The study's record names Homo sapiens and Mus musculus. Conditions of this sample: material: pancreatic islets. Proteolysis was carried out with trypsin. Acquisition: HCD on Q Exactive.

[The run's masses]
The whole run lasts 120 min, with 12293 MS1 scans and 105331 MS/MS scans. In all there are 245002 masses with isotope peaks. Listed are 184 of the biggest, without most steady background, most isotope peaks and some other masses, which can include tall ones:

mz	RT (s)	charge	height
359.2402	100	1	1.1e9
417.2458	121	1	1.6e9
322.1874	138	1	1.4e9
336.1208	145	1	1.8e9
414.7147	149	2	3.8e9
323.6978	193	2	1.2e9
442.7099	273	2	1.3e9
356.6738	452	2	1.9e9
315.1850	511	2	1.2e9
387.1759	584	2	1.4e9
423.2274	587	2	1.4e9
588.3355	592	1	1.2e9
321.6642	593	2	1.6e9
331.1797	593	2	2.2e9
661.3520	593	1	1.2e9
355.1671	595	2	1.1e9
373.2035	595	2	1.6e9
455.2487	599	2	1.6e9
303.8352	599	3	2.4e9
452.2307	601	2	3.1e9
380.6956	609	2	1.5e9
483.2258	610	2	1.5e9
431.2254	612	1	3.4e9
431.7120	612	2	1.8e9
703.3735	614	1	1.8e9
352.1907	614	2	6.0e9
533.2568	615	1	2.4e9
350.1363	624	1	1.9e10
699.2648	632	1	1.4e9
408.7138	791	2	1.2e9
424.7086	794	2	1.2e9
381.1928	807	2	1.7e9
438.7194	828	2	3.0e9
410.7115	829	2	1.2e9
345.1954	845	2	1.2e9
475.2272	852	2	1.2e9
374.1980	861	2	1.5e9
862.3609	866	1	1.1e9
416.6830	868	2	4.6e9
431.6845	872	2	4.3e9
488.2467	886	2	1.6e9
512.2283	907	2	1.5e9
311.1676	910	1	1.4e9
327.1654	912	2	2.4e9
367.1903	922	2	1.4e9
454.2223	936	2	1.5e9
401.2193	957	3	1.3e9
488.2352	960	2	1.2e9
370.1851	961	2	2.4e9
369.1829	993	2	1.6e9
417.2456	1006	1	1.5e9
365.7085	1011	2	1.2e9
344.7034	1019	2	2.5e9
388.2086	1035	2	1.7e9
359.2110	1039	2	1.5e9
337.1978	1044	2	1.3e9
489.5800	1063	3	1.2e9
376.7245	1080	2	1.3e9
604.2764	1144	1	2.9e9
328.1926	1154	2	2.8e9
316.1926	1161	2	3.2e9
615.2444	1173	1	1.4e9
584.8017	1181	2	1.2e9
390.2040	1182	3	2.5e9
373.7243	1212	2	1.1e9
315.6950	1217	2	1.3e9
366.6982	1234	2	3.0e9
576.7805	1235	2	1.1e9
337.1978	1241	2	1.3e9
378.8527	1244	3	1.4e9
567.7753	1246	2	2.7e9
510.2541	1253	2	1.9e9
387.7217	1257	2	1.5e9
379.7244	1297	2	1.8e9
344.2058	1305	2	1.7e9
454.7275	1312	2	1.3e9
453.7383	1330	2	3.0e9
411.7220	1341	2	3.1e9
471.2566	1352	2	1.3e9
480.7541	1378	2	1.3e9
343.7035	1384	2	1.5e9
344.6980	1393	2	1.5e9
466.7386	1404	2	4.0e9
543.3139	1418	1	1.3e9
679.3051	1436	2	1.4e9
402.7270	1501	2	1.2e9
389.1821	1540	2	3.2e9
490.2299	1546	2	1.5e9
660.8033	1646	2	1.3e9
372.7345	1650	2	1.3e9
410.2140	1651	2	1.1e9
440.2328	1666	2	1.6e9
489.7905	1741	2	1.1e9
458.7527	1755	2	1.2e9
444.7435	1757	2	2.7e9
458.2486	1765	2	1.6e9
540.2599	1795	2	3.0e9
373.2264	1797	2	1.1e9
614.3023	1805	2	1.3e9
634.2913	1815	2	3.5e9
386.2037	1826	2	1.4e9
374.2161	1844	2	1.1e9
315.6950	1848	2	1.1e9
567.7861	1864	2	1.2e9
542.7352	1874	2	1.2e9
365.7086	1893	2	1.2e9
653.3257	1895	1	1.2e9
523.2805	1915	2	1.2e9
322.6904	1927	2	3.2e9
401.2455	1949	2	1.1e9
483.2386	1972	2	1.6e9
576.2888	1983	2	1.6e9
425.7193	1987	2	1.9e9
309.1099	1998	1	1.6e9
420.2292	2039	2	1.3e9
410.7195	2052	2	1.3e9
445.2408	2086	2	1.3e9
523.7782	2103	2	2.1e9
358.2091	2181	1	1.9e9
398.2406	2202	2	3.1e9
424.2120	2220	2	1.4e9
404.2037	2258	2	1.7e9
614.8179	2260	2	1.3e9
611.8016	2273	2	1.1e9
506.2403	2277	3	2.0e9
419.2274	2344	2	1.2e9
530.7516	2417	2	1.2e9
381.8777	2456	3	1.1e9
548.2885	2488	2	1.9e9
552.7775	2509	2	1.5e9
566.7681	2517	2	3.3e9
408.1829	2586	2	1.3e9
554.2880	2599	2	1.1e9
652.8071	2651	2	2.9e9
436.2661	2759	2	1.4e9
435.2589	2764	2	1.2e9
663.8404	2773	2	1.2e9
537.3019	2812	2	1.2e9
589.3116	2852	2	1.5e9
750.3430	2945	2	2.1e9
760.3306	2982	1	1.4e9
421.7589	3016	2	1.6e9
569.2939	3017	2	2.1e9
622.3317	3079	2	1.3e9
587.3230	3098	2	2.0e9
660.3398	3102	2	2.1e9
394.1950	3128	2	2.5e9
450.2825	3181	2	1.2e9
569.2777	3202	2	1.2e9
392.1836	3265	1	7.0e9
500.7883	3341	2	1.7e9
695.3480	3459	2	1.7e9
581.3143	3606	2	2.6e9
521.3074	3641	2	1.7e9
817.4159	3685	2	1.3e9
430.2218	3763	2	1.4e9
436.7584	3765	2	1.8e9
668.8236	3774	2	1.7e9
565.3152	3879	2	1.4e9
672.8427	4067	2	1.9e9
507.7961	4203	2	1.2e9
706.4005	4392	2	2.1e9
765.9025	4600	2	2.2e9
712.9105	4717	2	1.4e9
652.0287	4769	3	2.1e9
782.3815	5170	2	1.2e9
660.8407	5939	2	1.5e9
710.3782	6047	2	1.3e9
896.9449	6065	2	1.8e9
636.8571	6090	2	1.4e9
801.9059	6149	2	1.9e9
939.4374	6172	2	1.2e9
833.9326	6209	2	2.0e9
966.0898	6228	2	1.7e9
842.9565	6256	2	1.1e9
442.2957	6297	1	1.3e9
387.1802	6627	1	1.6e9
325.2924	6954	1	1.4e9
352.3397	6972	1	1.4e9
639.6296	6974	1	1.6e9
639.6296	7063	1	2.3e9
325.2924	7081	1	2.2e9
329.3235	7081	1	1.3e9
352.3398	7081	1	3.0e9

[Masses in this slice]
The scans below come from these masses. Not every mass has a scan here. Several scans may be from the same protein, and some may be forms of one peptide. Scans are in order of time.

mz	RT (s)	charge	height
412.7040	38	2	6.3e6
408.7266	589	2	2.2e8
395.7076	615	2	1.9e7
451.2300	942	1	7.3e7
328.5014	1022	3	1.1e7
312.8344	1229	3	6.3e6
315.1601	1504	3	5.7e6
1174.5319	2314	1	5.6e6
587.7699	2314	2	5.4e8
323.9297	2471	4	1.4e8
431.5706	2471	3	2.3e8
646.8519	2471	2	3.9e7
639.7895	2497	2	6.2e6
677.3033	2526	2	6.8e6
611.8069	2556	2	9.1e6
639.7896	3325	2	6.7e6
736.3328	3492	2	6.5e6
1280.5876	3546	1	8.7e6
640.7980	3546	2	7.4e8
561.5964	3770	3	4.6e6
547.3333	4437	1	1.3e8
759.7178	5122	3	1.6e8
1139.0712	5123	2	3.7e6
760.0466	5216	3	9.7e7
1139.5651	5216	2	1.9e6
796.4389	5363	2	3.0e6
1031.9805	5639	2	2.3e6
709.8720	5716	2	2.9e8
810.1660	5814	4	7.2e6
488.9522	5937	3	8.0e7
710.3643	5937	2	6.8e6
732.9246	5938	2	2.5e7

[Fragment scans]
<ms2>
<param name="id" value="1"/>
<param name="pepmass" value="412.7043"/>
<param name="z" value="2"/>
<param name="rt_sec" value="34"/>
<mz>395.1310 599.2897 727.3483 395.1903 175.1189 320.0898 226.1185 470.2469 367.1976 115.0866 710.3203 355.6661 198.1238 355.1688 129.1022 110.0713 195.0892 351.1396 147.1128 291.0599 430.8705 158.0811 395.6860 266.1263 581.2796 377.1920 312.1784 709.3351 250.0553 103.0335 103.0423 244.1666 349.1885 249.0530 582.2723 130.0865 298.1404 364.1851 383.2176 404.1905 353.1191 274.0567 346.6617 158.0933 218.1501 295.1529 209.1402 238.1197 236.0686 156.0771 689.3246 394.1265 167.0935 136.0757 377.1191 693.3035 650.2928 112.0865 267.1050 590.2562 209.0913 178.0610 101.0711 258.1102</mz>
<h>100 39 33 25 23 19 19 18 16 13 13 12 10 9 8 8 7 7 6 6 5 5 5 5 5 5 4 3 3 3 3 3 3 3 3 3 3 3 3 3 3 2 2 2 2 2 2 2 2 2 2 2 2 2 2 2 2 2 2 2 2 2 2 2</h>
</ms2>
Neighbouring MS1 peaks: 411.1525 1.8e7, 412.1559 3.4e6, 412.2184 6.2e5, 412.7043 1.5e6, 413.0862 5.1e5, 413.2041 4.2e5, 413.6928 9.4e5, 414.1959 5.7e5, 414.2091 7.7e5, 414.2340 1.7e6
Call: PQESAHR
Assignment confidence: very likely
Peak labels:
mz,ion
175.1189,y1
312.1784,y2
383.2176,y3
470.2469,y4
599.2897,y5
727.3483,y6
226.1185,b2
650.2928,b6
158.0933,y1-NH3
295.1529,y2-NH3
581.2796,y5-H2O
709.3351,y6-H2O
710.3203,y6-NH3
355.1688,y6-H2O²⁺
355.6661,y6-NH3²⁺
209.0913,b2-NH3
198.1238,a2
404.1905,parent-NH3²⁺
258.1102,int(QE)
101.0711,imm Q
110.0713,imm H
112.0865,imm R-NH3

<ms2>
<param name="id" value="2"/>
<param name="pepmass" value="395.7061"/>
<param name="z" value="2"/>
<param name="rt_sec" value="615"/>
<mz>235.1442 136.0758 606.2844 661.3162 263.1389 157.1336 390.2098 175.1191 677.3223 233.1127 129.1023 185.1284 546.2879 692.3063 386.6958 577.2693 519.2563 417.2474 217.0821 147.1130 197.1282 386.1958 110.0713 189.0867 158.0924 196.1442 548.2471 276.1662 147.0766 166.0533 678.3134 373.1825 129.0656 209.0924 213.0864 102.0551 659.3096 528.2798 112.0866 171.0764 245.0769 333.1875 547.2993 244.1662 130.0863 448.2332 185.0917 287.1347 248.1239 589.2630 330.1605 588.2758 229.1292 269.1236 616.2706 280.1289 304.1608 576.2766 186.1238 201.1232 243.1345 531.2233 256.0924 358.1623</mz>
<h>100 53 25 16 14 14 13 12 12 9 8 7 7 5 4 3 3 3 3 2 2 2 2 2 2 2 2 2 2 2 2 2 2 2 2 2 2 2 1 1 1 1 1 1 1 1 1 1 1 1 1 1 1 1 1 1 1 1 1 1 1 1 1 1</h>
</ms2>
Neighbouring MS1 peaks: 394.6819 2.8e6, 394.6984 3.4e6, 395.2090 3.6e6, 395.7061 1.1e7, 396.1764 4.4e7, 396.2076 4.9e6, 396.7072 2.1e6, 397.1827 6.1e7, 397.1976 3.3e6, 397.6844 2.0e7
Call: LASEGSAR
Assignment confidence: near certain
Peak labels:
mz,ion
175.1191,y1
333.1875,y3
390.2098,y4
519.2563,y5
606.2844,y6
677.3223,y7
185.1284,b2
158.0924,y1-NH3
229.1292,y2-NH3
373.1825,y4-NH3
588.2758,y6-H2O
589.2630,y6-NH3
659.3096,y7-H2O
330.1605,y7-H2O²⁺
157.1336,a2
244.1662,a3
102.0551,imm E
112.0866,imm R-NH3

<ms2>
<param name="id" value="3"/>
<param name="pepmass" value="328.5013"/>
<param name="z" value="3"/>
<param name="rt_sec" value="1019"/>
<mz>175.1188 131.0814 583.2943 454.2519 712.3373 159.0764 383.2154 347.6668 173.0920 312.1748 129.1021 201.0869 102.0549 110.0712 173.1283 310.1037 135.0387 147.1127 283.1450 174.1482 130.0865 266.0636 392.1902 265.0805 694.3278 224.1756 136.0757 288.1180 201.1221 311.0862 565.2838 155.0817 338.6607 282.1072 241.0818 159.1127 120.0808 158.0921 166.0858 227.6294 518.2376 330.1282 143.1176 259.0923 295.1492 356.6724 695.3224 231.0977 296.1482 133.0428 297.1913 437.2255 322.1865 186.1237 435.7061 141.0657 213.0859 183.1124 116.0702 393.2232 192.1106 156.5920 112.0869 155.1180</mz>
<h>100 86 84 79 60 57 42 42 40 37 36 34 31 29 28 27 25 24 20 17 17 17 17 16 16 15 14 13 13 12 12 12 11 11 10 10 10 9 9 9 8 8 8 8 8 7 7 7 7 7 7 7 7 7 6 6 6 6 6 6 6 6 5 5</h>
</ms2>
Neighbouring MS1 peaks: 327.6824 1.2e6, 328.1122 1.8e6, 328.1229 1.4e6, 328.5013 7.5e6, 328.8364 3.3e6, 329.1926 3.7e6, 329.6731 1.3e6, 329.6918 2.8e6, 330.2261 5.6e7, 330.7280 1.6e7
Call: LSAEEAAHR
Assignment confidence: near certain
Peak labels:
mz,ion
175.1188,y1
312.1748,y2
156.5920,y2²⁺
383.2154,y3
192.1106,y3²⁺
454.2519,y4
227.6294,y4²⁺
583.2943,y5
712.3373,y6
356.6724,y6²⁺
392.1902,y7²⁺
435.7061,y8²⁺
201.1221,b2
158.0921,y1-NH3
295.1492,y2-NH3
437.2255,y4-NH3
565.2838,y5-H2O
283.1450,y5-H2O²⁺
694.3278,y6-H2O
347.6668,y6-H2O²⁺
183.1124,b2-H2O
173.1283,a2
131.0814,int(SA-CO)
141.0657,int(SA-H2O)
159.0764,int(SA)
173.0920,int(AE-CO)
201.0869,int(AE)
231.0977,int(EE-CO)
241.0818,int(EE-H2O)
259.0923,int(EE)
288.1180,int(SAE)
330.1282,int(AEE)
102.0549,imm E
110.0712,imm H
112.0869,imm R-NH3

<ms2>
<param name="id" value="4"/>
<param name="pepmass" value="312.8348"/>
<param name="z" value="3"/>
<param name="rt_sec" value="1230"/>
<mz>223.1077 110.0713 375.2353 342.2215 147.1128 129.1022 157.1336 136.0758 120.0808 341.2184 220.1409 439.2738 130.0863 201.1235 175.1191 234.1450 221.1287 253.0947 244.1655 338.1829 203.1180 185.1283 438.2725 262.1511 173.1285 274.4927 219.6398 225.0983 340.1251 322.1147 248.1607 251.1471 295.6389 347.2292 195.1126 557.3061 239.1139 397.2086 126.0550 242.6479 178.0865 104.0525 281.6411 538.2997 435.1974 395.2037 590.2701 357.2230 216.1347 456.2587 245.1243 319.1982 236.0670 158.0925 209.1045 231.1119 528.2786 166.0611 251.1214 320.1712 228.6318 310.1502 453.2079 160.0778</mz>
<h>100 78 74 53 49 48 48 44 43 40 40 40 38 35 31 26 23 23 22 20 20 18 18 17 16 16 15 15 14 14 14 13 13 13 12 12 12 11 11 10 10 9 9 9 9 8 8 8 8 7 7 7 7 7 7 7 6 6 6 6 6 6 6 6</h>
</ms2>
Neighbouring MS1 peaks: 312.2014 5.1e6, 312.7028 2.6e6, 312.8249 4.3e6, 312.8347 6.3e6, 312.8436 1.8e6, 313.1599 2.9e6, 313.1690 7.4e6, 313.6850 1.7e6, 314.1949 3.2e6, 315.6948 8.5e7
Call: DHSLHLSK
Assignment confidence: near certain
Peak labels:
mz,ion
147.1128,y1
234.1450,y2
347.2292,y3
242.6479,y4²⁺
274.4927,y7³⁺
253.0947,b2
340.1251,b3
453.2079,b4
590.2701,b5
295.6389,b5²⁺
129.1022,y1-H2O
130.0863,y1-NH3
216.1347,y2-H2O
322.1147,b3-H2O
435.1974,b4-H2O
225.0983,a2
320.1712,int(HSL-H2O)
338.1829,int(HSL)
110.0713,imm H

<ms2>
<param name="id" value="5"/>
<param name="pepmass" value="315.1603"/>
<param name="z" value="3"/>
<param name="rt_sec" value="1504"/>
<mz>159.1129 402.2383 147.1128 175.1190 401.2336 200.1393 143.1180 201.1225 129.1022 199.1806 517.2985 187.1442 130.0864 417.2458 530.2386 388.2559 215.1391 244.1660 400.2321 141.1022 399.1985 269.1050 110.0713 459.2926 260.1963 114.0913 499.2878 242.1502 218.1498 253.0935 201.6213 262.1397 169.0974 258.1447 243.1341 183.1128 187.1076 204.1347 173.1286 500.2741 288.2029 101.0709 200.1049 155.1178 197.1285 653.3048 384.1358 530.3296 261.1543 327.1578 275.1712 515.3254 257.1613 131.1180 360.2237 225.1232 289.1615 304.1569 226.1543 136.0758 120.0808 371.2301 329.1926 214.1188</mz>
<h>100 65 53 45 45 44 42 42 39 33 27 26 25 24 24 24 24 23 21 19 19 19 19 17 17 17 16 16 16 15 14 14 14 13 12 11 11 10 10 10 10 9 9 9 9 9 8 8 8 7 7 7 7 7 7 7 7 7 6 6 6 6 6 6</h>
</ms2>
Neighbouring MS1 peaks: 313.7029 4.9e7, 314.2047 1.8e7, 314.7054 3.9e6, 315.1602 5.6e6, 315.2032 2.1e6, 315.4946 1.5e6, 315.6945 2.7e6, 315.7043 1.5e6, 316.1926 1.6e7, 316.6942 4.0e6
Call: SVNIMHDK
Assignment confidence: near certain
Peak labels:
mz,ion
147.1128,y1
262.1397,y2
399.1985,y3
200.1049,y3²⁺
530.2386,y4
187.1076,b2
129.1022,y1-H2O
130.0864,y1-NH3
169.0974,b2-H2O
159.1129,a2
384.1358,int(MHD)
110.0713,imm H

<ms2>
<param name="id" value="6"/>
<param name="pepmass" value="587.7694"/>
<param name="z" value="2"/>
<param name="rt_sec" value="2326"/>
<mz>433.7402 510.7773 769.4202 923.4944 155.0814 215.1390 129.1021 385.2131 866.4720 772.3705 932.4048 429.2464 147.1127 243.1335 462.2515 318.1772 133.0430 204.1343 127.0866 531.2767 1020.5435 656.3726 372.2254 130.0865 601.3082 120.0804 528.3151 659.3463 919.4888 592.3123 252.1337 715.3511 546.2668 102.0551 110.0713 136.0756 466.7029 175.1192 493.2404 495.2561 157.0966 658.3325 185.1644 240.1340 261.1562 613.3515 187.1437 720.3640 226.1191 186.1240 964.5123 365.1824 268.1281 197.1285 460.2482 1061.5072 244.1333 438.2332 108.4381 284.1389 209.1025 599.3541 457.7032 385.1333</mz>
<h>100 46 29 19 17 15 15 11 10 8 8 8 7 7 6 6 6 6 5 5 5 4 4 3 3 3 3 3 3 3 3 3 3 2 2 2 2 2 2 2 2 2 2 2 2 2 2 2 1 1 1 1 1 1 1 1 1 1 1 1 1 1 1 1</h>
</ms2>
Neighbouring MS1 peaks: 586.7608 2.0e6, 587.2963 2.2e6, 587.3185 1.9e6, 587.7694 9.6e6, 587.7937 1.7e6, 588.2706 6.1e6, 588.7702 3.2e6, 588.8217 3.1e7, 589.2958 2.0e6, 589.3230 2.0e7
Call: LEC[+57.0215]GGGPWGNK
Assignment confidence: near certain
Peak labels:
mz,ion
147.1127,y1
261.1562,y2
318.1772,y3
601.3082,y5
658.3325,y6
715.3511,y7
772.3705,y8
932.4048,y9
466.7029,y9²⁺
243.1335,b2
129.1021,y1-H2O
130.0865,y1-NH3
215.1390,a2
102.0551,imm E
133.0430,imm C(cam)

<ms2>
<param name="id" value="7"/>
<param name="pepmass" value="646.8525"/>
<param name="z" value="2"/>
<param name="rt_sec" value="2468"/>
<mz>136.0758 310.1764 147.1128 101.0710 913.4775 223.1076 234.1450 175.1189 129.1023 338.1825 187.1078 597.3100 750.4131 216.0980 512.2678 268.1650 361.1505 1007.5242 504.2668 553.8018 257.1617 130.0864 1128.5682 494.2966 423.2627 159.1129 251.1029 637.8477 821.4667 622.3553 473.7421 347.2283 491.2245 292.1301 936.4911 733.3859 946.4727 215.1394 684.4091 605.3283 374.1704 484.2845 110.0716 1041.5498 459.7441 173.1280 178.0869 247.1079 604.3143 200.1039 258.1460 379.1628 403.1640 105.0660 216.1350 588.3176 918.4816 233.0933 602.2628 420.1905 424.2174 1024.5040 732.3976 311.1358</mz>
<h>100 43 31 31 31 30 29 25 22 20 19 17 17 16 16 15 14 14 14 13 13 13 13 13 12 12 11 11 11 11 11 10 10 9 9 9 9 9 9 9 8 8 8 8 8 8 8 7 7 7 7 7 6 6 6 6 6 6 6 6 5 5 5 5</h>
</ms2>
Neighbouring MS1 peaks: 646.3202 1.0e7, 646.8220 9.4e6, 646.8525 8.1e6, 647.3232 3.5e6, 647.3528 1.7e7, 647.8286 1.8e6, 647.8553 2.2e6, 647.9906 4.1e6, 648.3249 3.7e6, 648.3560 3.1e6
Compared with scan 4, this peptide measures about 356.21 Da heavier. The peaks in common include that scan's y1, y2 and y3. Moved by the same mass, divided by the ion's charge: scan 4's b5 to 946.4727 (b9 here), b5²⁺ to 473.7421 (b9²⁺ here).
Call: VSVADHSLHLSK
Assignment confidence: near certain
Peak labels:
mz,ion
147.1128,y1
234.1450,y2
347.2283,y3
484.2845,y4
684.4091,y6
821.4667,y7
936.4911,y8
1007.5242,y9
504.2668,y9²⁺
553.8018,y10²⁺
597.3100,y11²⁺
187.1078,b2
946.4727,b9
473.7421,b9²⁺
129.1023,y1-H2O
130.0864,y1-NH3
216.1350,y2-H2O
918.4816,y8-H2O
459.7441,y8-H2O²⁺
588.3176,y11-H2O²⁺
268.1650,b3-H2O
1041.5498,b10-H2O
1128.5682,b11-H2O
159.1129,a2
637.8477,parent-H2O²⁺
258.1460,int(SVA)
338.1825,int(HSL)
110.0716,imm H

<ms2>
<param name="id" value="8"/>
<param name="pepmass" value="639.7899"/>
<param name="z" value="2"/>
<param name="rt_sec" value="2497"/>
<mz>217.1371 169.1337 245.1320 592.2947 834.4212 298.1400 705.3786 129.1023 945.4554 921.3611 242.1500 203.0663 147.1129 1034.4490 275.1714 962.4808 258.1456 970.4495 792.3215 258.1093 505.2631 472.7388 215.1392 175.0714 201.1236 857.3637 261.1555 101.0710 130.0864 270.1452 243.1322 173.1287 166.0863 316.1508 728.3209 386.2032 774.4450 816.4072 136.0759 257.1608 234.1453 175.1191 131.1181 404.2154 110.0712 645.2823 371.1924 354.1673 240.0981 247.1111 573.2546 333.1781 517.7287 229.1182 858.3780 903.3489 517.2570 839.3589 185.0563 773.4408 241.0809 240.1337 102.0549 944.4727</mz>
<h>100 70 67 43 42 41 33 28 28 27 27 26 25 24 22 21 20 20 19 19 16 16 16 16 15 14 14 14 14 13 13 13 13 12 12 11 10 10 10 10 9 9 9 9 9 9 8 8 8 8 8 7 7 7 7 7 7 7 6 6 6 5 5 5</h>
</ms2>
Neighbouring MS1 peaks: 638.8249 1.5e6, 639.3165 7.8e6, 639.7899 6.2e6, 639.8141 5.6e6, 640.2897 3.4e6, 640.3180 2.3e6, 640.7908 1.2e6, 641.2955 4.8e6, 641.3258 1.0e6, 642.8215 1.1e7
Call: LMIEM[+15.9949]D[-18.0106]GTENK
Assignment confidence: toss-up
Other possibilities: LMIEM[+15.9949]DGT[-18.0106]ENK - long shot; LMIEM[+15.9949]DGTE[-18.0106]NK - long shot
Same sequence; the site is what is uncertain.
Peak labels, assuming the first:
mz,ion
147.1129,y1
261.1555,y2
645.2823,y6
792.3215,y7
921.3611,y8
1034.4490,y9
517.7287,y9²⁺
245.1320,b2
129.1023,y1-H2O
130.0864,y1-NH3
728.3209,y7-CH4SO
857.3637,y8-CH4SO
903.3489,y8-H2O
970.4495,y9-CH4SO
217.1371,a2
102.0549,imm E

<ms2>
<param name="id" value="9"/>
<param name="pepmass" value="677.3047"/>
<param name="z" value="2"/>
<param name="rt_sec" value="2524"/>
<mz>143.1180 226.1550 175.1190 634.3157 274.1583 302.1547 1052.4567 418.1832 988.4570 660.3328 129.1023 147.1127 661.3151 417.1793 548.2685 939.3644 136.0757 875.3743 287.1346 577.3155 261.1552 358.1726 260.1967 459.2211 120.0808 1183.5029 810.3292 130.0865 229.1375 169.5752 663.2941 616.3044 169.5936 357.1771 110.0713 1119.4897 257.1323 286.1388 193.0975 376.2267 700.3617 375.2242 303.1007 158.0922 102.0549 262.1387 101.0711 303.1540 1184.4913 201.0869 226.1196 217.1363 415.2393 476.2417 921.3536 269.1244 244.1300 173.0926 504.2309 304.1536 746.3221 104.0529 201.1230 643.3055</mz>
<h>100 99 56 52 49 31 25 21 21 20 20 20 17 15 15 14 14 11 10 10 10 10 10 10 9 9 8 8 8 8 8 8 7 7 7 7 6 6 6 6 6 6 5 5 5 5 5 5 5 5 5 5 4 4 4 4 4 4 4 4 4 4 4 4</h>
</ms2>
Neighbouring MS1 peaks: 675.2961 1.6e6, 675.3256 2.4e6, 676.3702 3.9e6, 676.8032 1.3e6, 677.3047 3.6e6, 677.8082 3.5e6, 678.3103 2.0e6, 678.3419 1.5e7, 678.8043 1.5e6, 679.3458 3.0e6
Call: [+57.0215]-LMIEM[+15.9949]DGTENK
Assignment confidence: very likely
Peak labels:
mz,ion
147.1127,y1
261.1552,y2
548.2685,y5
663.2941,y6
810.3292,y7
939.3644,y8
1052.4567,y9
1183.5029,y10
302.1547,b2
415.2393,b3
129.1023,y1-H2O
130.0865,y1-NH3
244.1300,y2-NH3
875.3743,y8-CH4SO
921.3536,y8-H2O
988.4570,y9-CH4SO
143.1180,a1
274.1583,a2
102.0549,imm E
104.0529,imm M

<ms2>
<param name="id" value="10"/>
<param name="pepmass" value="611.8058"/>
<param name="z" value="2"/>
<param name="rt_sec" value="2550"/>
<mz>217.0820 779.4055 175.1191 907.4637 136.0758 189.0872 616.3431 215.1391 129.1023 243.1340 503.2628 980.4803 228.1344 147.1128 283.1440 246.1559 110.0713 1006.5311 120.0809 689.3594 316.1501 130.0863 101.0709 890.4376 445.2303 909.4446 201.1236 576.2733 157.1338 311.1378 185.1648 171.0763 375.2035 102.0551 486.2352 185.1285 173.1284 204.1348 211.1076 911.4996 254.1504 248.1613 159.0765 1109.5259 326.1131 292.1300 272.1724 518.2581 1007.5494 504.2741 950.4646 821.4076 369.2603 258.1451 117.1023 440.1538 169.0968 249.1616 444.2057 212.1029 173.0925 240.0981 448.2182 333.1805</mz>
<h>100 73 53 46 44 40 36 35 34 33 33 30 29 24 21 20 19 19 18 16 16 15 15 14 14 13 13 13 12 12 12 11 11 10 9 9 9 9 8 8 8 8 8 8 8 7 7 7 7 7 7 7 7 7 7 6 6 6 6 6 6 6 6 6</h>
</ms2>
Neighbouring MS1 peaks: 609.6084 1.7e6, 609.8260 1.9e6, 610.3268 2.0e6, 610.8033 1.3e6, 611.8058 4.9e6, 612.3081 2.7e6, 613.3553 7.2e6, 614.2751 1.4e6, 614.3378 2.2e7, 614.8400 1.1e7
Call: SEVQYIQEAR
Assignment confidence: near certain
Peak labels:
mz,ion
175.1191,y1
246.1559,y2
503.2628,y4
616.3431,y5
779.4055,y6
907.4637,y7
1006.5311,y8
217.0820,b2
316.1501,b3
444.2057,b4
486.2352,y4-NH3
890.4376,y7-NH3
445.2303,y7-H2O²⁺
189.0872,a2
228.1344,int(VQ)
292.1300,int(QY)
101.0709,imm Q
102.0551,imm E
136.0758,imm Y

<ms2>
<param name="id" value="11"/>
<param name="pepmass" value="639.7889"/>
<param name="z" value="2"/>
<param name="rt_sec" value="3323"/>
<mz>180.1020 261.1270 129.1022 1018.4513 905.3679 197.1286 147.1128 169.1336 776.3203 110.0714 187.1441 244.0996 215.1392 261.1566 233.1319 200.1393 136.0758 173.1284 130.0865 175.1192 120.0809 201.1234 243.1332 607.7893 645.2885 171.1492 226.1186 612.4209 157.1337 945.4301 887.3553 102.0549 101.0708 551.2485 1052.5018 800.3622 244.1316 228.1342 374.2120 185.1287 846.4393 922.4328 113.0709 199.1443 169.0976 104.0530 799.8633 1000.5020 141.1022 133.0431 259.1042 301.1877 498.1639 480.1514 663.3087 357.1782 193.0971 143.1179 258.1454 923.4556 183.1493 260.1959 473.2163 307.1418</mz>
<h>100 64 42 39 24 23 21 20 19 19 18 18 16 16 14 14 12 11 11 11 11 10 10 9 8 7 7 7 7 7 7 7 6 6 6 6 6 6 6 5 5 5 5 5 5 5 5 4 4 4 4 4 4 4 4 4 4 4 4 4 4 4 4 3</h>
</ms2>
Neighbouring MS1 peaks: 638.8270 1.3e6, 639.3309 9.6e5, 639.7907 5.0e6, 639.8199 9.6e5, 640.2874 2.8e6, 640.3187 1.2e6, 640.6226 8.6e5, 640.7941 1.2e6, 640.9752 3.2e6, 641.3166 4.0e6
Call: LM[+15.9949]IEMD[-18.0106]GTENK
Assignment confidence: toss-up
Other possibilities: LM[+15.9949]IEMDGT[-18.0106]ENK - long shot; LM[+15.9949]IEMDGTE[-18.0106]NK - long shot
Same sequence; the site is what is uncertain.
Peak labels, assuming the first:
mz,ion
147.1128,y1
261.1566,y2
645.2885,y6
776.3203,y7
905.3679,y8
1018.4513,y9
261.1270,b2
374.2120,b3
129.1022,y1-H2O
130.0865,y1-NH3
244.1316,y2-NH3
887.3553,y8-H2O
197.1286,b2-CH4SO
233.1319,a2
607.7893,parent-CH4SO²⁺
102.0549,imm E
104.0530,imm M

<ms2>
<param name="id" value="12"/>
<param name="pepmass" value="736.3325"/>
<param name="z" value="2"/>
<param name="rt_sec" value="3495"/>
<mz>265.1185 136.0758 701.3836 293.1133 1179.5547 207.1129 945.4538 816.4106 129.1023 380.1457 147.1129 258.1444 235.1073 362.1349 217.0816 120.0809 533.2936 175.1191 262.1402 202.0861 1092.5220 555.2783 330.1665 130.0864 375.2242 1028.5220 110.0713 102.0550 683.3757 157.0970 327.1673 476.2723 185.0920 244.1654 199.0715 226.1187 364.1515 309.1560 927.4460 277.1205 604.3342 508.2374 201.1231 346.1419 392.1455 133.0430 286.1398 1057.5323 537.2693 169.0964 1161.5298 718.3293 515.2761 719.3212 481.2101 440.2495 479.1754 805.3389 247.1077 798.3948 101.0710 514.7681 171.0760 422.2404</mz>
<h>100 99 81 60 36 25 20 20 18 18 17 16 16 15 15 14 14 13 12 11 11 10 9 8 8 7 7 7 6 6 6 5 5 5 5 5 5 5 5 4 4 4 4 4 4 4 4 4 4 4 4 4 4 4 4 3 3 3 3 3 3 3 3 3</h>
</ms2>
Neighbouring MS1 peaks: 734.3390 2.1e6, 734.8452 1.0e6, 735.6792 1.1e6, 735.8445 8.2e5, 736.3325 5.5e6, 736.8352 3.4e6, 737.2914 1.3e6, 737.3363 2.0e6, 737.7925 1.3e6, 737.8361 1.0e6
Call: YESFEDPAGTIDK
Assignment confidence: near certain
Peak labels:
mz,ion
147.1129,y1
262.1402,y2
375.2242,y3
476.2723,y4
533.2936,y5
604.3342,y6
701.3836,y7
816.4106,y8
945.4538,y9
1092.5220,y10
1179.5547,y11
293.1133,b2
380.1457,b3
129.1023,y1-H2O
130.0864,y1-NH3
683.3757,y7-H2O
798.3948,y8-H2O
927.4460,y9-H2O
362.1349,b3-H2O
265.1185,a2
169.0964,int(PA)
199.0715,int(ES-H2O)
207.1129,int(SF-CO)
217.0816,int(ES)
226.1187,int(PAG)
235.1073,int(SF)
277.1205,int(FE)
327.1673,int(PAGT)
330.1665,int(TID)
346.1419,int(ESF-H2O)
364.1515,int(ESF)
392.1455,int(FED)
440.2495,int(PAGTI)
479.1754,int(SFED)
555.2783,int(PAGTID)
102.0550,imm E
120.0809,imm F
136.0758,imm Y

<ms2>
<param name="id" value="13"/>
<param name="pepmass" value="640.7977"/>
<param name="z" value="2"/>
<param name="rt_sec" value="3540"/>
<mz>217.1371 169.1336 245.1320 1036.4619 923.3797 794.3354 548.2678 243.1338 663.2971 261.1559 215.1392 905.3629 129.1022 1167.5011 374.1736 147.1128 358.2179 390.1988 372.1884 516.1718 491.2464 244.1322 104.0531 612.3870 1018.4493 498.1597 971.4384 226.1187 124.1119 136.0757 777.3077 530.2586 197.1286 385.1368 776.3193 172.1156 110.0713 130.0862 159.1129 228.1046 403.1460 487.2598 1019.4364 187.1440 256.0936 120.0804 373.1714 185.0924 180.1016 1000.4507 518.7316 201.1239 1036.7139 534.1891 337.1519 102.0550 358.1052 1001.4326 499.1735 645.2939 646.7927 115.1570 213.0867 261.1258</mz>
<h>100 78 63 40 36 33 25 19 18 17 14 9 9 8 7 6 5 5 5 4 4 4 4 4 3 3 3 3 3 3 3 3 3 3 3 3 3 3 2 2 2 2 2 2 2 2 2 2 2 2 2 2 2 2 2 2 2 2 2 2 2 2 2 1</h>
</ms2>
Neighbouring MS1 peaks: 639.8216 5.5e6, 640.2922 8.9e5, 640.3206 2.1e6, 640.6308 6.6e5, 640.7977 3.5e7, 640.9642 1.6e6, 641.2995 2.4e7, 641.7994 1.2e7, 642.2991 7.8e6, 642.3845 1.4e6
Compared with scan 9, this peptide measures about 73.01 Da lighter. Recurring here: scan 9's y1, y2, y5 and y6.
Call: LMIEMDGTENK
Assignment confidence: near certain
Peak labels:
mz,ion
147.1128,y1
261.1559,y2
390.1988,y3
491.2464,y4
548.2678,y5
663.2971,y6
794.3354,y7
923.3797,y8
1036.4619,y9
518.7316,y9²⁺
1167.5011,y10
245.1320,b2
358.2179,b3
487.2598,b4
129.1022,y1-H2O
130.0862,y1-NH3
244.1322,y2-NH3
372.1884,y3-H2O
373.1714,y3-NH3
530.2586,y5-H2O
776.3193,y7-H2O
777.3077,y7-NH3
905.3629,y8-H2O
1018.4493,y9-H2O
1019.4364,y9-NH3
217.1371,a2
215.1392,int(IE-CO)
243.1338,int(IE)
374.1736,int(MIE)
403.1460,int(DGTE)
102.0550,imm E
104.0531,imm M

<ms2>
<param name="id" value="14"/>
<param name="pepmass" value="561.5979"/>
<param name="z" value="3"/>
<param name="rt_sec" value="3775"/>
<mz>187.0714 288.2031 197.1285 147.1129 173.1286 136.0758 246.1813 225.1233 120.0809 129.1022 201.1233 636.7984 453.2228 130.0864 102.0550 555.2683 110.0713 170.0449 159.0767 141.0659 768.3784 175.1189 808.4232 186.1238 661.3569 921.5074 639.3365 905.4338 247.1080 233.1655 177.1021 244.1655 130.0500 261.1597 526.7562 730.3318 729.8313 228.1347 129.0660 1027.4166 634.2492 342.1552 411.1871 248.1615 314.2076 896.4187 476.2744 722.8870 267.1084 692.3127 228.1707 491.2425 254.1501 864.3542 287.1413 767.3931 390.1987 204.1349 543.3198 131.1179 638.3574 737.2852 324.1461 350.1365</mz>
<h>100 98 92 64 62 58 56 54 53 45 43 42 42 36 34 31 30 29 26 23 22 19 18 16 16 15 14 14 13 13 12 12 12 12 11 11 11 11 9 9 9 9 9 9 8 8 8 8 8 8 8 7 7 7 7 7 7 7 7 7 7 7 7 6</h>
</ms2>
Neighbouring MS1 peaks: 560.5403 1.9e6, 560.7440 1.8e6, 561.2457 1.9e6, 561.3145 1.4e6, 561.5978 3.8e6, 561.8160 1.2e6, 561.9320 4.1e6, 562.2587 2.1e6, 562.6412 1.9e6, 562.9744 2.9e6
Call: E[-18.0106]LGEYGFHEYTEVK
Assignment confidence: toss-up
Other possibilities: ELGE[-18.0106]YGFHEYTEVK - toss-up
Same sequence; the site is what is uncertain.
Peak labels, assuming the first:
mz,ion
147.1129,y1
246.1813,y2
476.2744,y4
639.3365,y5
768.3784,y6
905.4338,y7
453.2228,y7²⁺
526.7562,y8²⁺
555.2683,y9²⁺
636.7984,y10²⁺
729.8313,y12²⁺
225.1233,b2
411.1871,b4
129.1022,y1-H2O
130.0864,y1-NH3
228.1707,y2-H2O
692.3127,y11-H2O²⁺
197.1285,a2
254.1501,a3
159.0767,int(GE-CO)
187.0714,int(GE)
267.1084,int(HE)
342.1552,int(GFH)
350.1365,int(GEY)
102.0550,imm E
110.0713,imm H
120.0809,imm F
136.0758,imm Y
730.3318,y12²⁺+i

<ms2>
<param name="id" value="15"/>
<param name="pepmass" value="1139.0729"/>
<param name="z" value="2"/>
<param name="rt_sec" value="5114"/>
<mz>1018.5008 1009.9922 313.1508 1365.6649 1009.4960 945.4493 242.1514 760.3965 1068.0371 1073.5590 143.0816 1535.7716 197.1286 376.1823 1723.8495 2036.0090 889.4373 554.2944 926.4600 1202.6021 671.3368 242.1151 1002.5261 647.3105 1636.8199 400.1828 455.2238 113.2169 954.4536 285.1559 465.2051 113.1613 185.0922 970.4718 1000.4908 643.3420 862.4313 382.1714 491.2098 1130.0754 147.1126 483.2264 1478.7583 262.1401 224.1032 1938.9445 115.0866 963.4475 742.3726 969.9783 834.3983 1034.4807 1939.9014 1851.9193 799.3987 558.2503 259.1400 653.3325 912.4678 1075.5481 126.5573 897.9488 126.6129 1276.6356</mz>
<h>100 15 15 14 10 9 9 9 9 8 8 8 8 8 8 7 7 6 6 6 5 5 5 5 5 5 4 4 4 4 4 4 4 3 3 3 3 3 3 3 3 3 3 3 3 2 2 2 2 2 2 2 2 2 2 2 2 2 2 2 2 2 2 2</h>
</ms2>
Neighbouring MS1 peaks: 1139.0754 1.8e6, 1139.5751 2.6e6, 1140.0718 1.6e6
Call: AAVPSGASTGIYEALELRDNDK
Assignment confidence: near certain
Peak labels:
mz,ion
147.1126,y1
262.1401,y2
376.1823,y3
491.2098,y4
647.3105,y5
760.3965,y6
889.4373,y7
1002.5261,y8
1073.5590,y9
1202.6021,y10
1365.6649,y11
1478.7583,y12
1535.7716,y13
1636.8199,y14
1723.8495,y15
862.4313,y15²⁺
897.9488,y16²⁺
1851.9193,y17
926.4600,y17²⁺
1938.9445,y18
969.9783,y18²⁺
2036.0090,y19
1018.5008,y19²⁺
1068.0371,y20²⁺
143.0816,b2
242.1514,b3
554.2944,b7
742.3726,b9
799.3987,b10
1075.5481,b12
1009.4960,y19-H2O²⁺
1009.9922,y19-NH3²⁺
115.0866,a2
1130.0754,parent-H2O²⁺
185.0922,int(PS)
197.1286,int(VP)
224.1032,int(PSG-H2O)
242.1151,int(PSG)
313.1508,int(PSGA)
400.1828,int(PSGAS)
970.4718,y18²⁺+i

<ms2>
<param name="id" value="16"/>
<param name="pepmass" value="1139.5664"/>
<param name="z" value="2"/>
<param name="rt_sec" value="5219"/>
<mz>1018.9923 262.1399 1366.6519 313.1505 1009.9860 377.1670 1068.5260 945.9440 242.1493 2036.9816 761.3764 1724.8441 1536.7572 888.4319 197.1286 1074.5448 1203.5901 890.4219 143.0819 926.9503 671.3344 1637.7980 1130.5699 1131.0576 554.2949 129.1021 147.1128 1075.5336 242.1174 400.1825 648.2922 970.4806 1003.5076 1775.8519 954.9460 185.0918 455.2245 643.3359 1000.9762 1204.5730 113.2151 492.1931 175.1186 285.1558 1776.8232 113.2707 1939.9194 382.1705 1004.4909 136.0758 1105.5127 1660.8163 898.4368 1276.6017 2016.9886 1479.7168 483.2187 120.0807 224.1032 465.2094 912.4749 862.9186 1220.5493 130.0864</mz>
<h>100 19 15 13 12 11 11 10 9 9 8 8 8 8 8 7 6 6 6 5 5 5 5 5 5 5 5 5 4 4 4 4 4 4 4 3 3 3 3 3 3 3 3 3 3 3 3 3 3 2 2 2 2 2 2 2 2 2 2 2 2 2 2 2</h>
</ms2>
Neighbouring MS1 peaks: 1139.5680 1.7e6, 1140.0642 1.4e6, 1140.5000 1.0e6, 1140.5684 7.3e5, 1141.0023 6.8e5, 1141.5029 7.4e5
Compared with scan 15, the neutral mass is about 0.99 Da heavier. Recurring here: that scan's b2, b3, b7, b12, y1 and y2. Moved by the same mass: scan 15's y3 to 377.1670, y4 to 492.1931, y5 to 648.2922, y6 to 761.3764, y7 to 890.4219.
Call: AAVPSGASTGIYEALELRDN[+0.9840]DK
Assignment confidence: near certain
Peak labels:
mz,ion
147.1128,y1
262.1399,y2
377.1670,y3
492.1931,y4
648.2922,y5
761.3764,y6
890.4219,y7
1003.5076,y8
1074.5448,y9
1203.5901,y10
1366.6519,y11
1479.7168,y12
1536.7572,y13
1637.7980,y14
1724.8441,y15
862.9186,y15²⁺
898.4368,y16²⁺
926.9503,y17²⁺
1939.9194,y18
970.4806,y18²⁺
2036.9816,y19
1018.9923,y19²⁺
1068.5260,y20²⁺
143.0819,b2
242.1493,b3
554.2949,b7
912.4749,b11
1075.5336,b12
1204.5730,b13
2016.9886,b20
129.1021,y1-H2O
130.0864,y1-NH3
1009.9860,y19-H2O²⁺
1130.5699,parent-H2O²⁺
1131.0576,parent-NH3²⁺
185.0918,int(PS)
197.1286,int(VP)
313.1505,int(PSGA)
400.1825,int(PSGAS)
136.0758,imm Y

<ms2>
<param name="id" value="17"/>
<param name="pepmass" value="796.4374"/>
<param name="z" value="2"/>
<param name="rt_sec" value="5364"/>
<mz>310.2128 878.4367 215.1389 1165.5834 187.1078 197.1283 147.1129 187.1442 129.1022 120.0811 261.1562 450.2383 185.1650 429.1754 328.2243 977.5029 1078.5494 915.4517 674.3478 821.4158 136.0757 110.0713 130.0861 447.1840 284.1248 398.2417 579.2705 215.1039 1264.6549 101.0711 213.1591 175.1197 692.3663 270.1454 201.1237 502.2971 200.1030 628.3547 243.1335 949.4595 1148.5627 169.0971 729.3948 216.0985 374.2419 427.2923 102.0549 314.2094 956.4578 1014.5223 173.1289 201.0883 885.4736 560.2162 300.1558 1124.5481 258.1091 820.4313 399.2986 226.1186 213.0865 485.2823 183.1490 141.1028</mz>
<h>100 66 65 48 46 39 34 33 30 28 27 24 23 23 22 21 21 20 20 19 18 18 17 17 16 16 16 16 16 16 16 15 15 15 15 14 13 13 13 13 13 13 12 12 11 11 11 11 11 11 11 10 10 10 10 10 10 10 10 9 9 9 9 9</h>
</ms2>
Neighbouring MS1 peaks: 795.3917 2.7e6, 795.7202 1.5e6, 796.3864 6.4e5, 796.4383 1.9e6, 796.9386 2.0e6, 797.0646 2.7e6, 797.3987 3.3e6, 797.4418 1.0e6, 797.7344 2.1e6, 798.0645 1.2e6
Call: LTIVSTVGFGDQINK
Assignment confidence: near certain
Peak labels:
mz,ion
147.1129,y1
261.1562,y2
374.2419,y3
502.2971,y4
674.3478,y6
821.4158,y7
878.4367,y8
977.5029,y9
1078.5494,y10
1165.5834,y11
1264.6549,y12
215.1389,b2
328.2243,b3
427.2923,b4
129.1022,y1-H2O
130.0861,y1-NH3
1148.5627,y11-NH3
197.1283,b2-H2O
310.2128,b3-H2O
187.1442,a2
399.2986,a4
169.0971,int(VS-H2O)
173.1289,int(TV-CO)
185.1650,int(IV-CO)
187.1078,int(VS)
201.1237,int(TV)
213.1591,int(IV)
314.2094,int(TIV)
101.0711,imm Q
120.0811,imm F

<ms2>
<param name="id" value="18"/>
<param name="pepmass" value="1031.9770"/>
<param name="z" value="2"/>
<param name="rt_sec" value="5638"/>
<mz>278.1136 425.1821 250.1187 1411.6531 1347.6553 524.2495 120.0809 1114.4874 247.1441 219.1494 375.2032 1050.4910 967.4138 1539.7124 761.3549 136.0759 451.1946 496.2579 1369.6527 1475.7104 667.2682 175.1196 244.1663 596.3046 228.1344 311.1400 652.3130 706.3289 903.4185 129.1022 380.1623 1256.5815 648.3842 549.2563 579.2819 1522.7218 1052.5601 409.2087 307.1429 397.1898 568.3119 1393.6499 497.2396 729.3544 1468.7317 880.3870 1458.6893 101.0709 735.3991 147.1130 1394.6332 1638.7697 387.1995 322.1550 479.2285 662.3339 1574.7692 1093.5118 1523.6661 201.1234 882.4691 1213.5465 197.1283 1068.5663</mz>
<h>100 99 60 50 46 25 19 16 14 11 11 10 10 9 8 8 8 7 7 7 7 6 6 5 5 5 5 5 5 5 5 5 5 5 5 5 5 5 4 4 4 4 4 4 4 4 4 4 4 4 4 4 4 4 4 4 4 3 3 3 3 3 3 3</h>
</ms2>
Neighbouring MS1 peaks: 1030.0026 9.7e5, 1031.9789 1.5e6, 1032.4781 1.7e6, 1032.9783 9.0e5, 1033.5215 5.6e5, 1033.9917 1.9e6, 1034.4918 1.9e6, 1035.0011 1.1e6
Call: [+57.0215]-GYFVQPTVFSNVTDEM[+15.9949]R
Assignment confidence: likely
Peak labels:
mz,ion
175.1196,y1
322.1550,y2
451.1946,y3
667.2682,y5
880.3870,y7
967.4138,y8
1114.4874,y9
1213.5465,y10
1411.6531,y12
706.3289,y12²⁺
1539.7124,y13
1638.7697,y14
278.1136,b2
425.1821,b3
524.2495,b4
652.3130,b5
387.1995,y3-CH4SO
903.4185,y8-CH4SO
1050.4910,y9-CH4SO
1347.6553,y12-CH4SO
1393.6499,y12-H2O
1394.6332,y12-NH3
1475.7104,y13-CH4SO
761.3549,y13-H2O²⁺
250.1187,a2
397.1898,a3
496.2579,a4
201.1234,int(TV)
219.1494,int(FV-CO)
228.1344,int(VQ)
247.1441,int(FV)
311.1400,int(YF)
375.2032,int(FVQ)
101.0709,imm Q
120.0809,imm F
136.0759,imm Y

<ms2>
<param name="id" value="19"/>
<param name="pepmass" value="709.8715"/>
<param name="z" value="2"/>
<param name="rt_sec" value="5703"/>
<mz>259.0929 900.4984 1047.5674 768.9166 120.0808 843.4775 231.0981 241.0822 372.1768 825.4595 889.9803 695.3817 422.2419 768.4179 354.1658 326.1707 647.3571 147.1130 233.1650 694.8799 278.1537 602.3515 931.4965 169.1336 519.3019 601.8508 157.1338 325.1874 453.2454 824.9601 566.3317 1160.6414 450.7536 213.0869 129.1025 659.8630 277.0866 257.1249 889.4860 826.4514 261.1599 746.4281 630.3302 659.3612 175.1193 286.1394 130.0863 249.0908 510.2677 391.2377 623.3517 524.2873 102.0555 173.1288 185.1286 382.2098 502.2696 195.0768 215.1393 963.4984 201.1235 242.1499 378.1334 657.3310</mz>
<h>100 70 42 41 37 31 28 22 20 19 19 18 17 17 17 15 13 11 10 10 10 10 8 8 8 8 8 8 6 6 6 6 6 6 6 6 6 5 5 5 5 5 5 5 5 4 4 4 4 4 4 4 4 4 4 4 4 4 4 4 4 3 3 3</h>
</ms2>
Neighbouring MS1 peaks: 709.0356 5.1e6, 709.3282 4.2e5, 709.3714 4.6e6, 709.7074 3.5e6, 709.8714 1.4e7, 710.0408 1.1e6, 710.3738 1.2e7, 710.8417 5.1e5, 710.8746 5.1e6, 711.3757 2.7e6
Call: EEIFGPVQQIMK
Assignment confidence: near certain
Peak labels:
mz,ion
147.1130,y1
278.1537,y2
391.2377,y3
519.3019,y4
647.3571,y5
746.4281,y6
843.4775,y7
422.2419,y7²⁺
900.4984,y8
450.7536,y8²⁺
1047.5674,y9
524.2873,y9²⁺
1160.6414,y10
259.0929,b2
372.1768,b3
129.1025,y1-H2O
130.0863,y1-NH3
502.2696,y4-NH3
630.3302,y5-NH3
826.4514,y7-NH3
241.0822,b2-H2O
354.1658,b3-H2O
102.0555,a1
231.0981,a2
233.1650,int(IF-CO)
242.1499,int(QI)
257.1249,int(QQ)
261.1599,int(IF)
325.1874,int(PVQ)
382.2098,int(GPVQ)
453.2454,int(PVQQ)
566.3317,int(PVQQI)
120.0808,imm F

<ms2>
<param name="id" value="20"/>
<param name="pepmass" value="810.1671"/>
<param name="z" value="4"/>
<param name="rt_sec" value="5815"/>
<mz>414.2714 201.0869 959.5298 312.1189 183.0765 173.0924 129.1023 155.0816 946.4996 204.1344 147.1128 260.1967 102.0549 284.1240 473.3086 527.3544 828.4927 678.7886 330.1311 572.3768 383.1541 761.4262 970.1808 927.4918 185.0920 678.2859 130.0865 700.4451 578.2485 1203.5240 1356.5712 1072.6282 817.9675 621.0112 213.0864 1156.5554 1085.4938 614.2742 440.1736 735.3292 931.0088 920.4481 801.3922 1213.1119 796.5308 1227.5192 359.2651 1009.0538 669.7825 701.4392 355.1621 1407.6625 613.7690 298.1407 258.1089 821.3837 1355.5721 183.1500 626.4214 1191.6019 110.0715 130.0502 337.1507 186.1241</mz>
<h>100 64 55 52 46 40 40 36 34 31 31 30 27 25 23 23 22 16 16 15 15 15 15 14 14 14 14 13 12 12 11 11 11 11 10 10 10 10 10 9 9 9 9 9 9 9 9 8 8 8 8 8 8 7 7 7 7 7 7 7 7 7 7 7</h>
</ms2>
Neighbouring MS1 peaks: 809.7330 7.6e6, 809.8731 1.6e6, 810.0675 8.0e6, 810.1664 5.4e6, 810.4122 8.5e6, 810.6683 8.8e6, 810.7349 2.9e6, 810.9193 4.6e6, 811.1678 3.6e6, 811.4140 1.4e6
Call: EAEAGPAETHDLVGPELTSGHNTQGLVLPLGK
Assignment confidence: very likely
Peak labels:
mz,ion
147.1128,y1
204.1344,y2
414.2714,y4
527.3544,y5
626.4214,y6
796.5308,y8
761.4262,y15²⁺
817.9675,y16²⁺
931.0088,y18²⁺
621.0112,y18³⁺
959.5298,y19²⁺
1009.0538,y20²⁺
927.4918,y27³⁺
946.4996,y28³⁺
970.1808,y29³⁺
201.0869,b2
330.1311,b3
129.1023,y1-H2O
130.0865,y1-NH3
186.1241,y2-H2O
183.0765,b2-H2O
312.1189,b3-H2O
383.1541,b4-H2O
440.1736,b5-H2O
1203.5240,b12-H2O
102.0549,a1
173.0924,a2
155.0816,int(GP)
258.1089,int(EAG)
284.1240,int(GPE)
298.1407,int(PAE)
355.1621,int(EAGP)
110.0715,imm H

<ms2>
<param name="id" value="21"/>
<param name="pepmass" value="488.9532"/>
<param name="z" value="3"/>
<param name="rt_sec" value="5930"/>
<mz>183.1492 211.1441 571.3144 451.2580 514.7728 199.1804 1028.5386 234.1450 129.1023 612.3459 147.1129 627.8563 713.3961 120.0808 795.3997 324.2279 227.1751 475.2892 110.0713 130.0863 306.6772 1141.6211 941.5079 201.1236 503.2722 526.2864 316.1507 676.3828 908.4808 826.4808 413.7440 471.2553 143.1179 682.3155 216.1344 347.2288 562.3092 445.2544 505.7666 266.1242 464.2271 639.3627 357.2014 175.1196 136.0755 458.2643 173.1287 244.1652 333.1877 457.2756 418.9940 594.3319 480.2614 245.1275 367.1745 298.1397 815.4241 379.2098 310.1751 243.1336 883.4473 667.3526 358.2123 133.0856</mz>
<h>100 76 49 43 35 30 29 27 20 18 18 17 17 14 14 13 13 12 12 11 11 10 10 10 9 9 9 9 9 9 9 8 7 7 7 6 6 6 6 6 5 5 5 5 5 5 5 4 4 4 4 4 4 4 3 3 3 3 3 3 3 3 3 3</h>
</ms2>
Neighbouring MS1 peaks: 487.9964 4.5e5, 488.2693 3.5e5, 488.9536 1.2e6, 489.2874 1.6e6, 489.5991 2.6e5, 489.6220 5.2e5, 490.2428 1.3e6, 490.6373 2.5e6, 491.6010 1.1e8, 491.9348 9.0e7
Call: IPLLSDLTHQISK
Assignment confidence: near certain
Peak labels:
mz,ion
147.1129,y1
234.1450,y2
347.2288,y3
475.2892,y4
612.3459,y5
306.6772,y5²⁺
713.3961,y6
357.2014,y6²⁺
826.4808,y7
413.7440,y7²⁺
941.5079,y8
471.2553,y8²⁺
1028.5386,y9
514.7728,y9²⁺
1141.6211,y10
571.3144,y10²⁺
627.8563,y11²⁺
676.3828,y12²⁺
451.2580,y12³⁺
211.1441,b2
324.2279,b3
129.1023,y1-H2O
130.0863,y1-NH3
216.1344,y2-H2O
457.2756,y4-H2O
458.2643,y4-NH3
594.3319,y5-H2O
505.7666,y9-H2O²⁺
562.3092,y10-H2O²⁺
183.1492,a2
173.1287,int(LS-CO)
199.1804,int(LL-CO)
201.1236,int(LS)
227.1751,int(LL)
266.1242,int(HQ)
298.1397,int(LSD-H2O)
316.1507,int(LSD)
367.1745,int(THQ)
379.2098,int(HQI)
526.2864,int(PLLSD)
110.0713,imm H

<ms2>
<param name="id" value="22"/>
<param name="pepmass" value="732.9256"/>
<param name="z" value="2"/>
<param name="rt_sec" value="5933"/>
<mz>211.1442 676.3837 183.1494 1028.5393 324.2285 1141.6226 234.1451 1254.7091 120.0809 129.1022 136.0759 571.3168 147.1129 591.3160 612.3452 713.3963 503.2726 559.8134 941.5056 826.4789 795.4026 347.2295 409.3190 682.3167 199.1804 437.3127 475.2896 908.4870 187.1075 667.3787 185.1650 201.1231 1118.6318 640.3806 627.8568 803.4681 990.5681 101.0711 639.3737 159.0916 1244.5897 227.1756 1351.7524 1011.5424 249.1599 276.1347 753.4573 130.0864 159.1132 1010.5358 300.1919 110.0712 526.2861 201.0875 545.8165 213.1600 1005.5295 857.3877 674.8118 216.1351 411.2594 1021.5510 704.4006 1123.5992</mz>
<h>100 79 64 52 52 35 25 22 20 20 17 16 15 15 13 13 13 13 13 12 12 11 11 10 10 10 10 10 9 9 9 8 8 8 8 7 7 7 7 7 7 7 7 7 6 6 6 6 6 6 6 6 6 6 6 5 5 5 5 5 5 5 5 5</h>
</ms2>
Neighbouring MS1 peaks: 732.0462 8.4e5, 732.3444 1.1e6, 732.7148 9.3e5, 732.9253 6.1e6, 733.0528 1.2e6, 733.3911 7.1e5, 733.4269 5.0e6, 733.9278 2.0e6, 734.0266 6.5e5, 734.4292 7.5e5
The same neutral mass as scan 21, in a different charge state and at about the same time. Shared peaks include that scan's y6, y7, y8, y9, y10, y10²⁺, y11²⁺ and y12²⁺.
Call: IPLLSDLTHQISK
Assignment confidence: near certain
Peak labels:
mz,ion
147.1129,y1
234.1451,y2
347.2295,y3
475.2896,y4
612.3452,y5
713.3963,y6
826.4789,y7
941.5056,y8
1028.5393,y9
1141.6226,y10
571.3168,y10²⁺
1254.7091,y11
627.8568,y11²⁺
1351.7524,y12
676.3837,y12²⁺
211.1442,b2
324.2285,b3
437.3127,b4
639.3737,b6
990.5681,b9
1118.6318,b10
559.8134,b10²⁺
129.1022,y1-H2O
130.0864,y1-NH3
216.1351,y2-H2O
1010.5358,y9-H2O
667.3787,y12-H2O²⁺
183.1494,a2
409.3190,a4
199.1804,int(LL-CO)
201.1231,int(LS)
227.1756,int(LL)
411.2594,int(PLLS)
526.2861,int(PLLSD)
101.0711,imm Q
110.0712,imm H
1011.5424,y9-H2O+i

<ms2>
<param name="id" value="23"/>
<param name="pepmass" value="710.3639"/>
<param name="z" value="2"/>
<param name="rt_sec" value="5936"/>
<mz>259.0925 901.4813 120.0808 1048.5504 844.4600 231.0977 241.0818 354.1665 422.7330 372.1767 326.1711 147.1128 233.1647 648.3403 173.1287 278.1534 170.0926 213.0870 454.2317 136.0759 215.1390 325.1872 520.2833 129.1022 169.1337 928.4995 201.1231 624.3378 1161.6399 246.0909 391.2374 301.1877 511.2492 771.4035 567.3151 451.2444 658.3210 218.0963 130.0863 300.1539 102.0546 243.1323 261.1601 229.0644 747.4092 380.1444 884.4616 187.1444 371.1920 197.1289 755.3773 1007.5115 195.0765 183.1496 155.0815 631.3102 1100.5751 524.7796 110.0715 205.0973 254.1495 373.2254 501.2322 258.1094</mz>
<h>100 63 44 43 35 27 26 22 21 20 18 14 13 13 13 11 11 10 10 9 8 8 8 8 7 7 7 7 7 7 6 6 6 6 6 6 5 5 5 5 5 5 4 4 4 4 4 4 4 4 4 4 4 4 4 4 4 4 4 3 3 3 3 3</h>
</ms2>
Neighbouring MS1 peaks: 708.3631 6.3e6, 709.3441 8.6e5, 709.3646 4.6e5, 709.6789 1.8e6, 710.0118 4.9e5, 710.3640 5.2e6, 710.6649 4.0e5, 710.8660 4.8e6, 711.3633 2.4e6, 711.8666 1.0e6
Compared with scan 19, the neutral mass is about 0.98 Da heavier. Shared peaks include scan 19's b2, b3, y1, y2 and y3. Shifted by that mass, divided by the ion's charge: that scan's y4 to 520.2833, y5 to 648.3403, y6 to 747.4092, y7 to 844.4600, y7²⁺ to 422.7330.
Call: EEIFGPVQQ[+0.9840]IMK
Assignment confidence: near certain
Peak labels:
mz,ion
147.1128,y1
278.1534,y2
391.2374,y3
520.2833,y4
648.3403,y5
747.4092,y6
844.4600,y7
422.7330,y7²⁺
901.4813,y8
451.2444,y8²⁺
1048.5504,y9
524.7796,y9²⁺
1161.6399,y10
259.0925,b2
372.1767,b3
129.1022,y1-H2O
130.0863,y1-NH3
373.2254,y3-H2O
631.3102,y5-NH3
884.4616,y8-NH3
241.0818,b2-H2O
354.1665,b3-H2O
501.2322,b4-H2O
102.0546,a1
231.0977,a2
155.0815,int(GP)
169.1337,int(PV-CO)
197.1289,int(PV)
205.0973,int(FG)
215.1390,int(EI-CO)
233.1647,int(IF-CO)
243.1323,int(EI)
254.1495,int(GPV)
258.1094,int(QQ[+0.9840])
261.1601,int(IF)
325.1872,int(PVQ)
371.1920,int(QQ[+0.9840]I)
454.2317,int(PVQQ[+0.9840])
567.3151,int(PVQQ[+0.9840]I)
120.0808,imm F

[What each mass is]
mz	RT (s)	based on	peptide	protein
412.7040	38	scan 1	PQESAHR	-
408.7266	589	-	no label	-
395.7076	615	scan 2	LASEGSAR	CYP4F11 (or a close relative)
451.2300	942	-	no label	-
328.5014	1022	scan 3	LSAEEAAHR	NBEAL2
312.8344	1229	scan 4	DHSLHLSK	PRDX4
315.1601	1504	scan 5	SVNIMHDK	CYP4F11
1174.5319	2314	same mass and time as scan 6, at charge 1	LEC[+57.0215]GGGPWGNK	ALDH1A1
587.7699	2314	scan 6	LEC[+57.0215]GGGPWGNK	ALDH1A1
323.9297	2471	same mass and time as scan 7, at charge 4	VSVADHSLHLSK	PRDX4
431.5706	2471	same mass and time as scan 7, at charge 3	VSVADHSLHLSK	PRDX4
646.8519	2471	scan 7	VSVADHSLHLSK	PRDX4
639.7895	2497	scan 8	LMIEM[+15.9949]D[-18.0106]GTENK (site uncertain)	ENO1
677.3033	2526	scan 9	[+57.0215]-LMIEM[+15.9949]DGTENK	ENO1
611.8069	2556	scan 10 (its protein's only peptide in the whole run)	SEVQYIQEAR	TUFT1 (rests on one peptide)
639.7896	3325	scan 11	LM[+15.9949]IEMD[-18.0106]GTENK (site uncertain)	ENO1
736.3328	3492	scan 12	YESFEDPAGTIDK	NBEAL2
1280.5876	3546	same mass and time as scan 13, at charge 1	LMIEMDGTENK	ENO1
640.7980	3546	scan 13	LMIEMDGTENK	ENO1
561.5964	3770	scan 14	E[-18.0106]LGEYGFHEYTEVK (site uncertain)	ALDH1A1
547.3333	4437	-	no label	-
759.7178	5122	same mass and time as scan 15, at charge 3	AAVPSGASTGIYEALELRDNDK	ENO1
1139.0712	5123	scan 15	AAVPSGASTGIYEALELRDNDK	ENO1
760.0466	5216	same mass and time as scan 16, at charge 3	AAVPSGASTGIYEALELRDN[+0.9840]DK	ENO1
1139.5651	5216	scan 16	AAVPSGASTGIYEALELRDN[+0.9840]DK	ENO1
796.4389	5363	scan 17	LTIVSTVGFGDQINK	SEPTIN6
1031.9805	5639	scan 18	[+57.0215]-GYFVQPTVFSNVTDEM[+15.9949]R (uncertain)	ALDH1A1, if the peptide is right
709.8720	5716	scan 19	EEIFGPVQQIMK	ALDH1A1 (or a close relative)
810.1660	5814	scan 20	EAEAGPAETHDLVGPELTSGHNTQGLVLPLGK	NBEAL2
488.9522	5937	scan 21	IPLLSDLTHQISK	PRDX4
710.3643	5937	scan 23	EEIFGPVQQ[+0.9840]IMK	ALDH1A1 (or a close relative)
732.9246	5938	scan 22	IPLLSDLTHQISK	PRDX4

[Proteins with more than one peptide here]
- Scans 2 and 5: 2 peptides of Cytochrome P450 4F11 (CYP4F11, Q9HBI6). These scans cover residues 170-177 and 181-188 of its 524 residues. 1 of the peptides could also come from a close relative.
- Scans 3, 12 and 20: 3 peptides of Neurobeachin-like protein 2 (NBEAL2, Q6ZNJ1). These scans cover residues 908-939, 2141-2153 and 2346-2354 of its 2754 residues.
- Scans 4, 7, 21 and 22: 3 peptides of Peroxiredoxin-4 (PRDX4, Q13162). These scans cover residues 67-78 and 174-186 of its 271 residues.
- Scans 6, 14, 19 and 23: 3 peptides of Aldehyde dehydrogenase 1A1 (ALDH1A1, P00352). These scans cover residues 368-378, 399-410 and 477-490 of its 501 residues. 1 of the peptides could also come from a close relative. Scan 18 may belong here too.
- Scans 8, 9, 11, 13, 15 and 16: 2 peptides of Alpha-enolase (ENO1, P06733). These scans cover residues 33-54 and 93-103 of its 434 residues.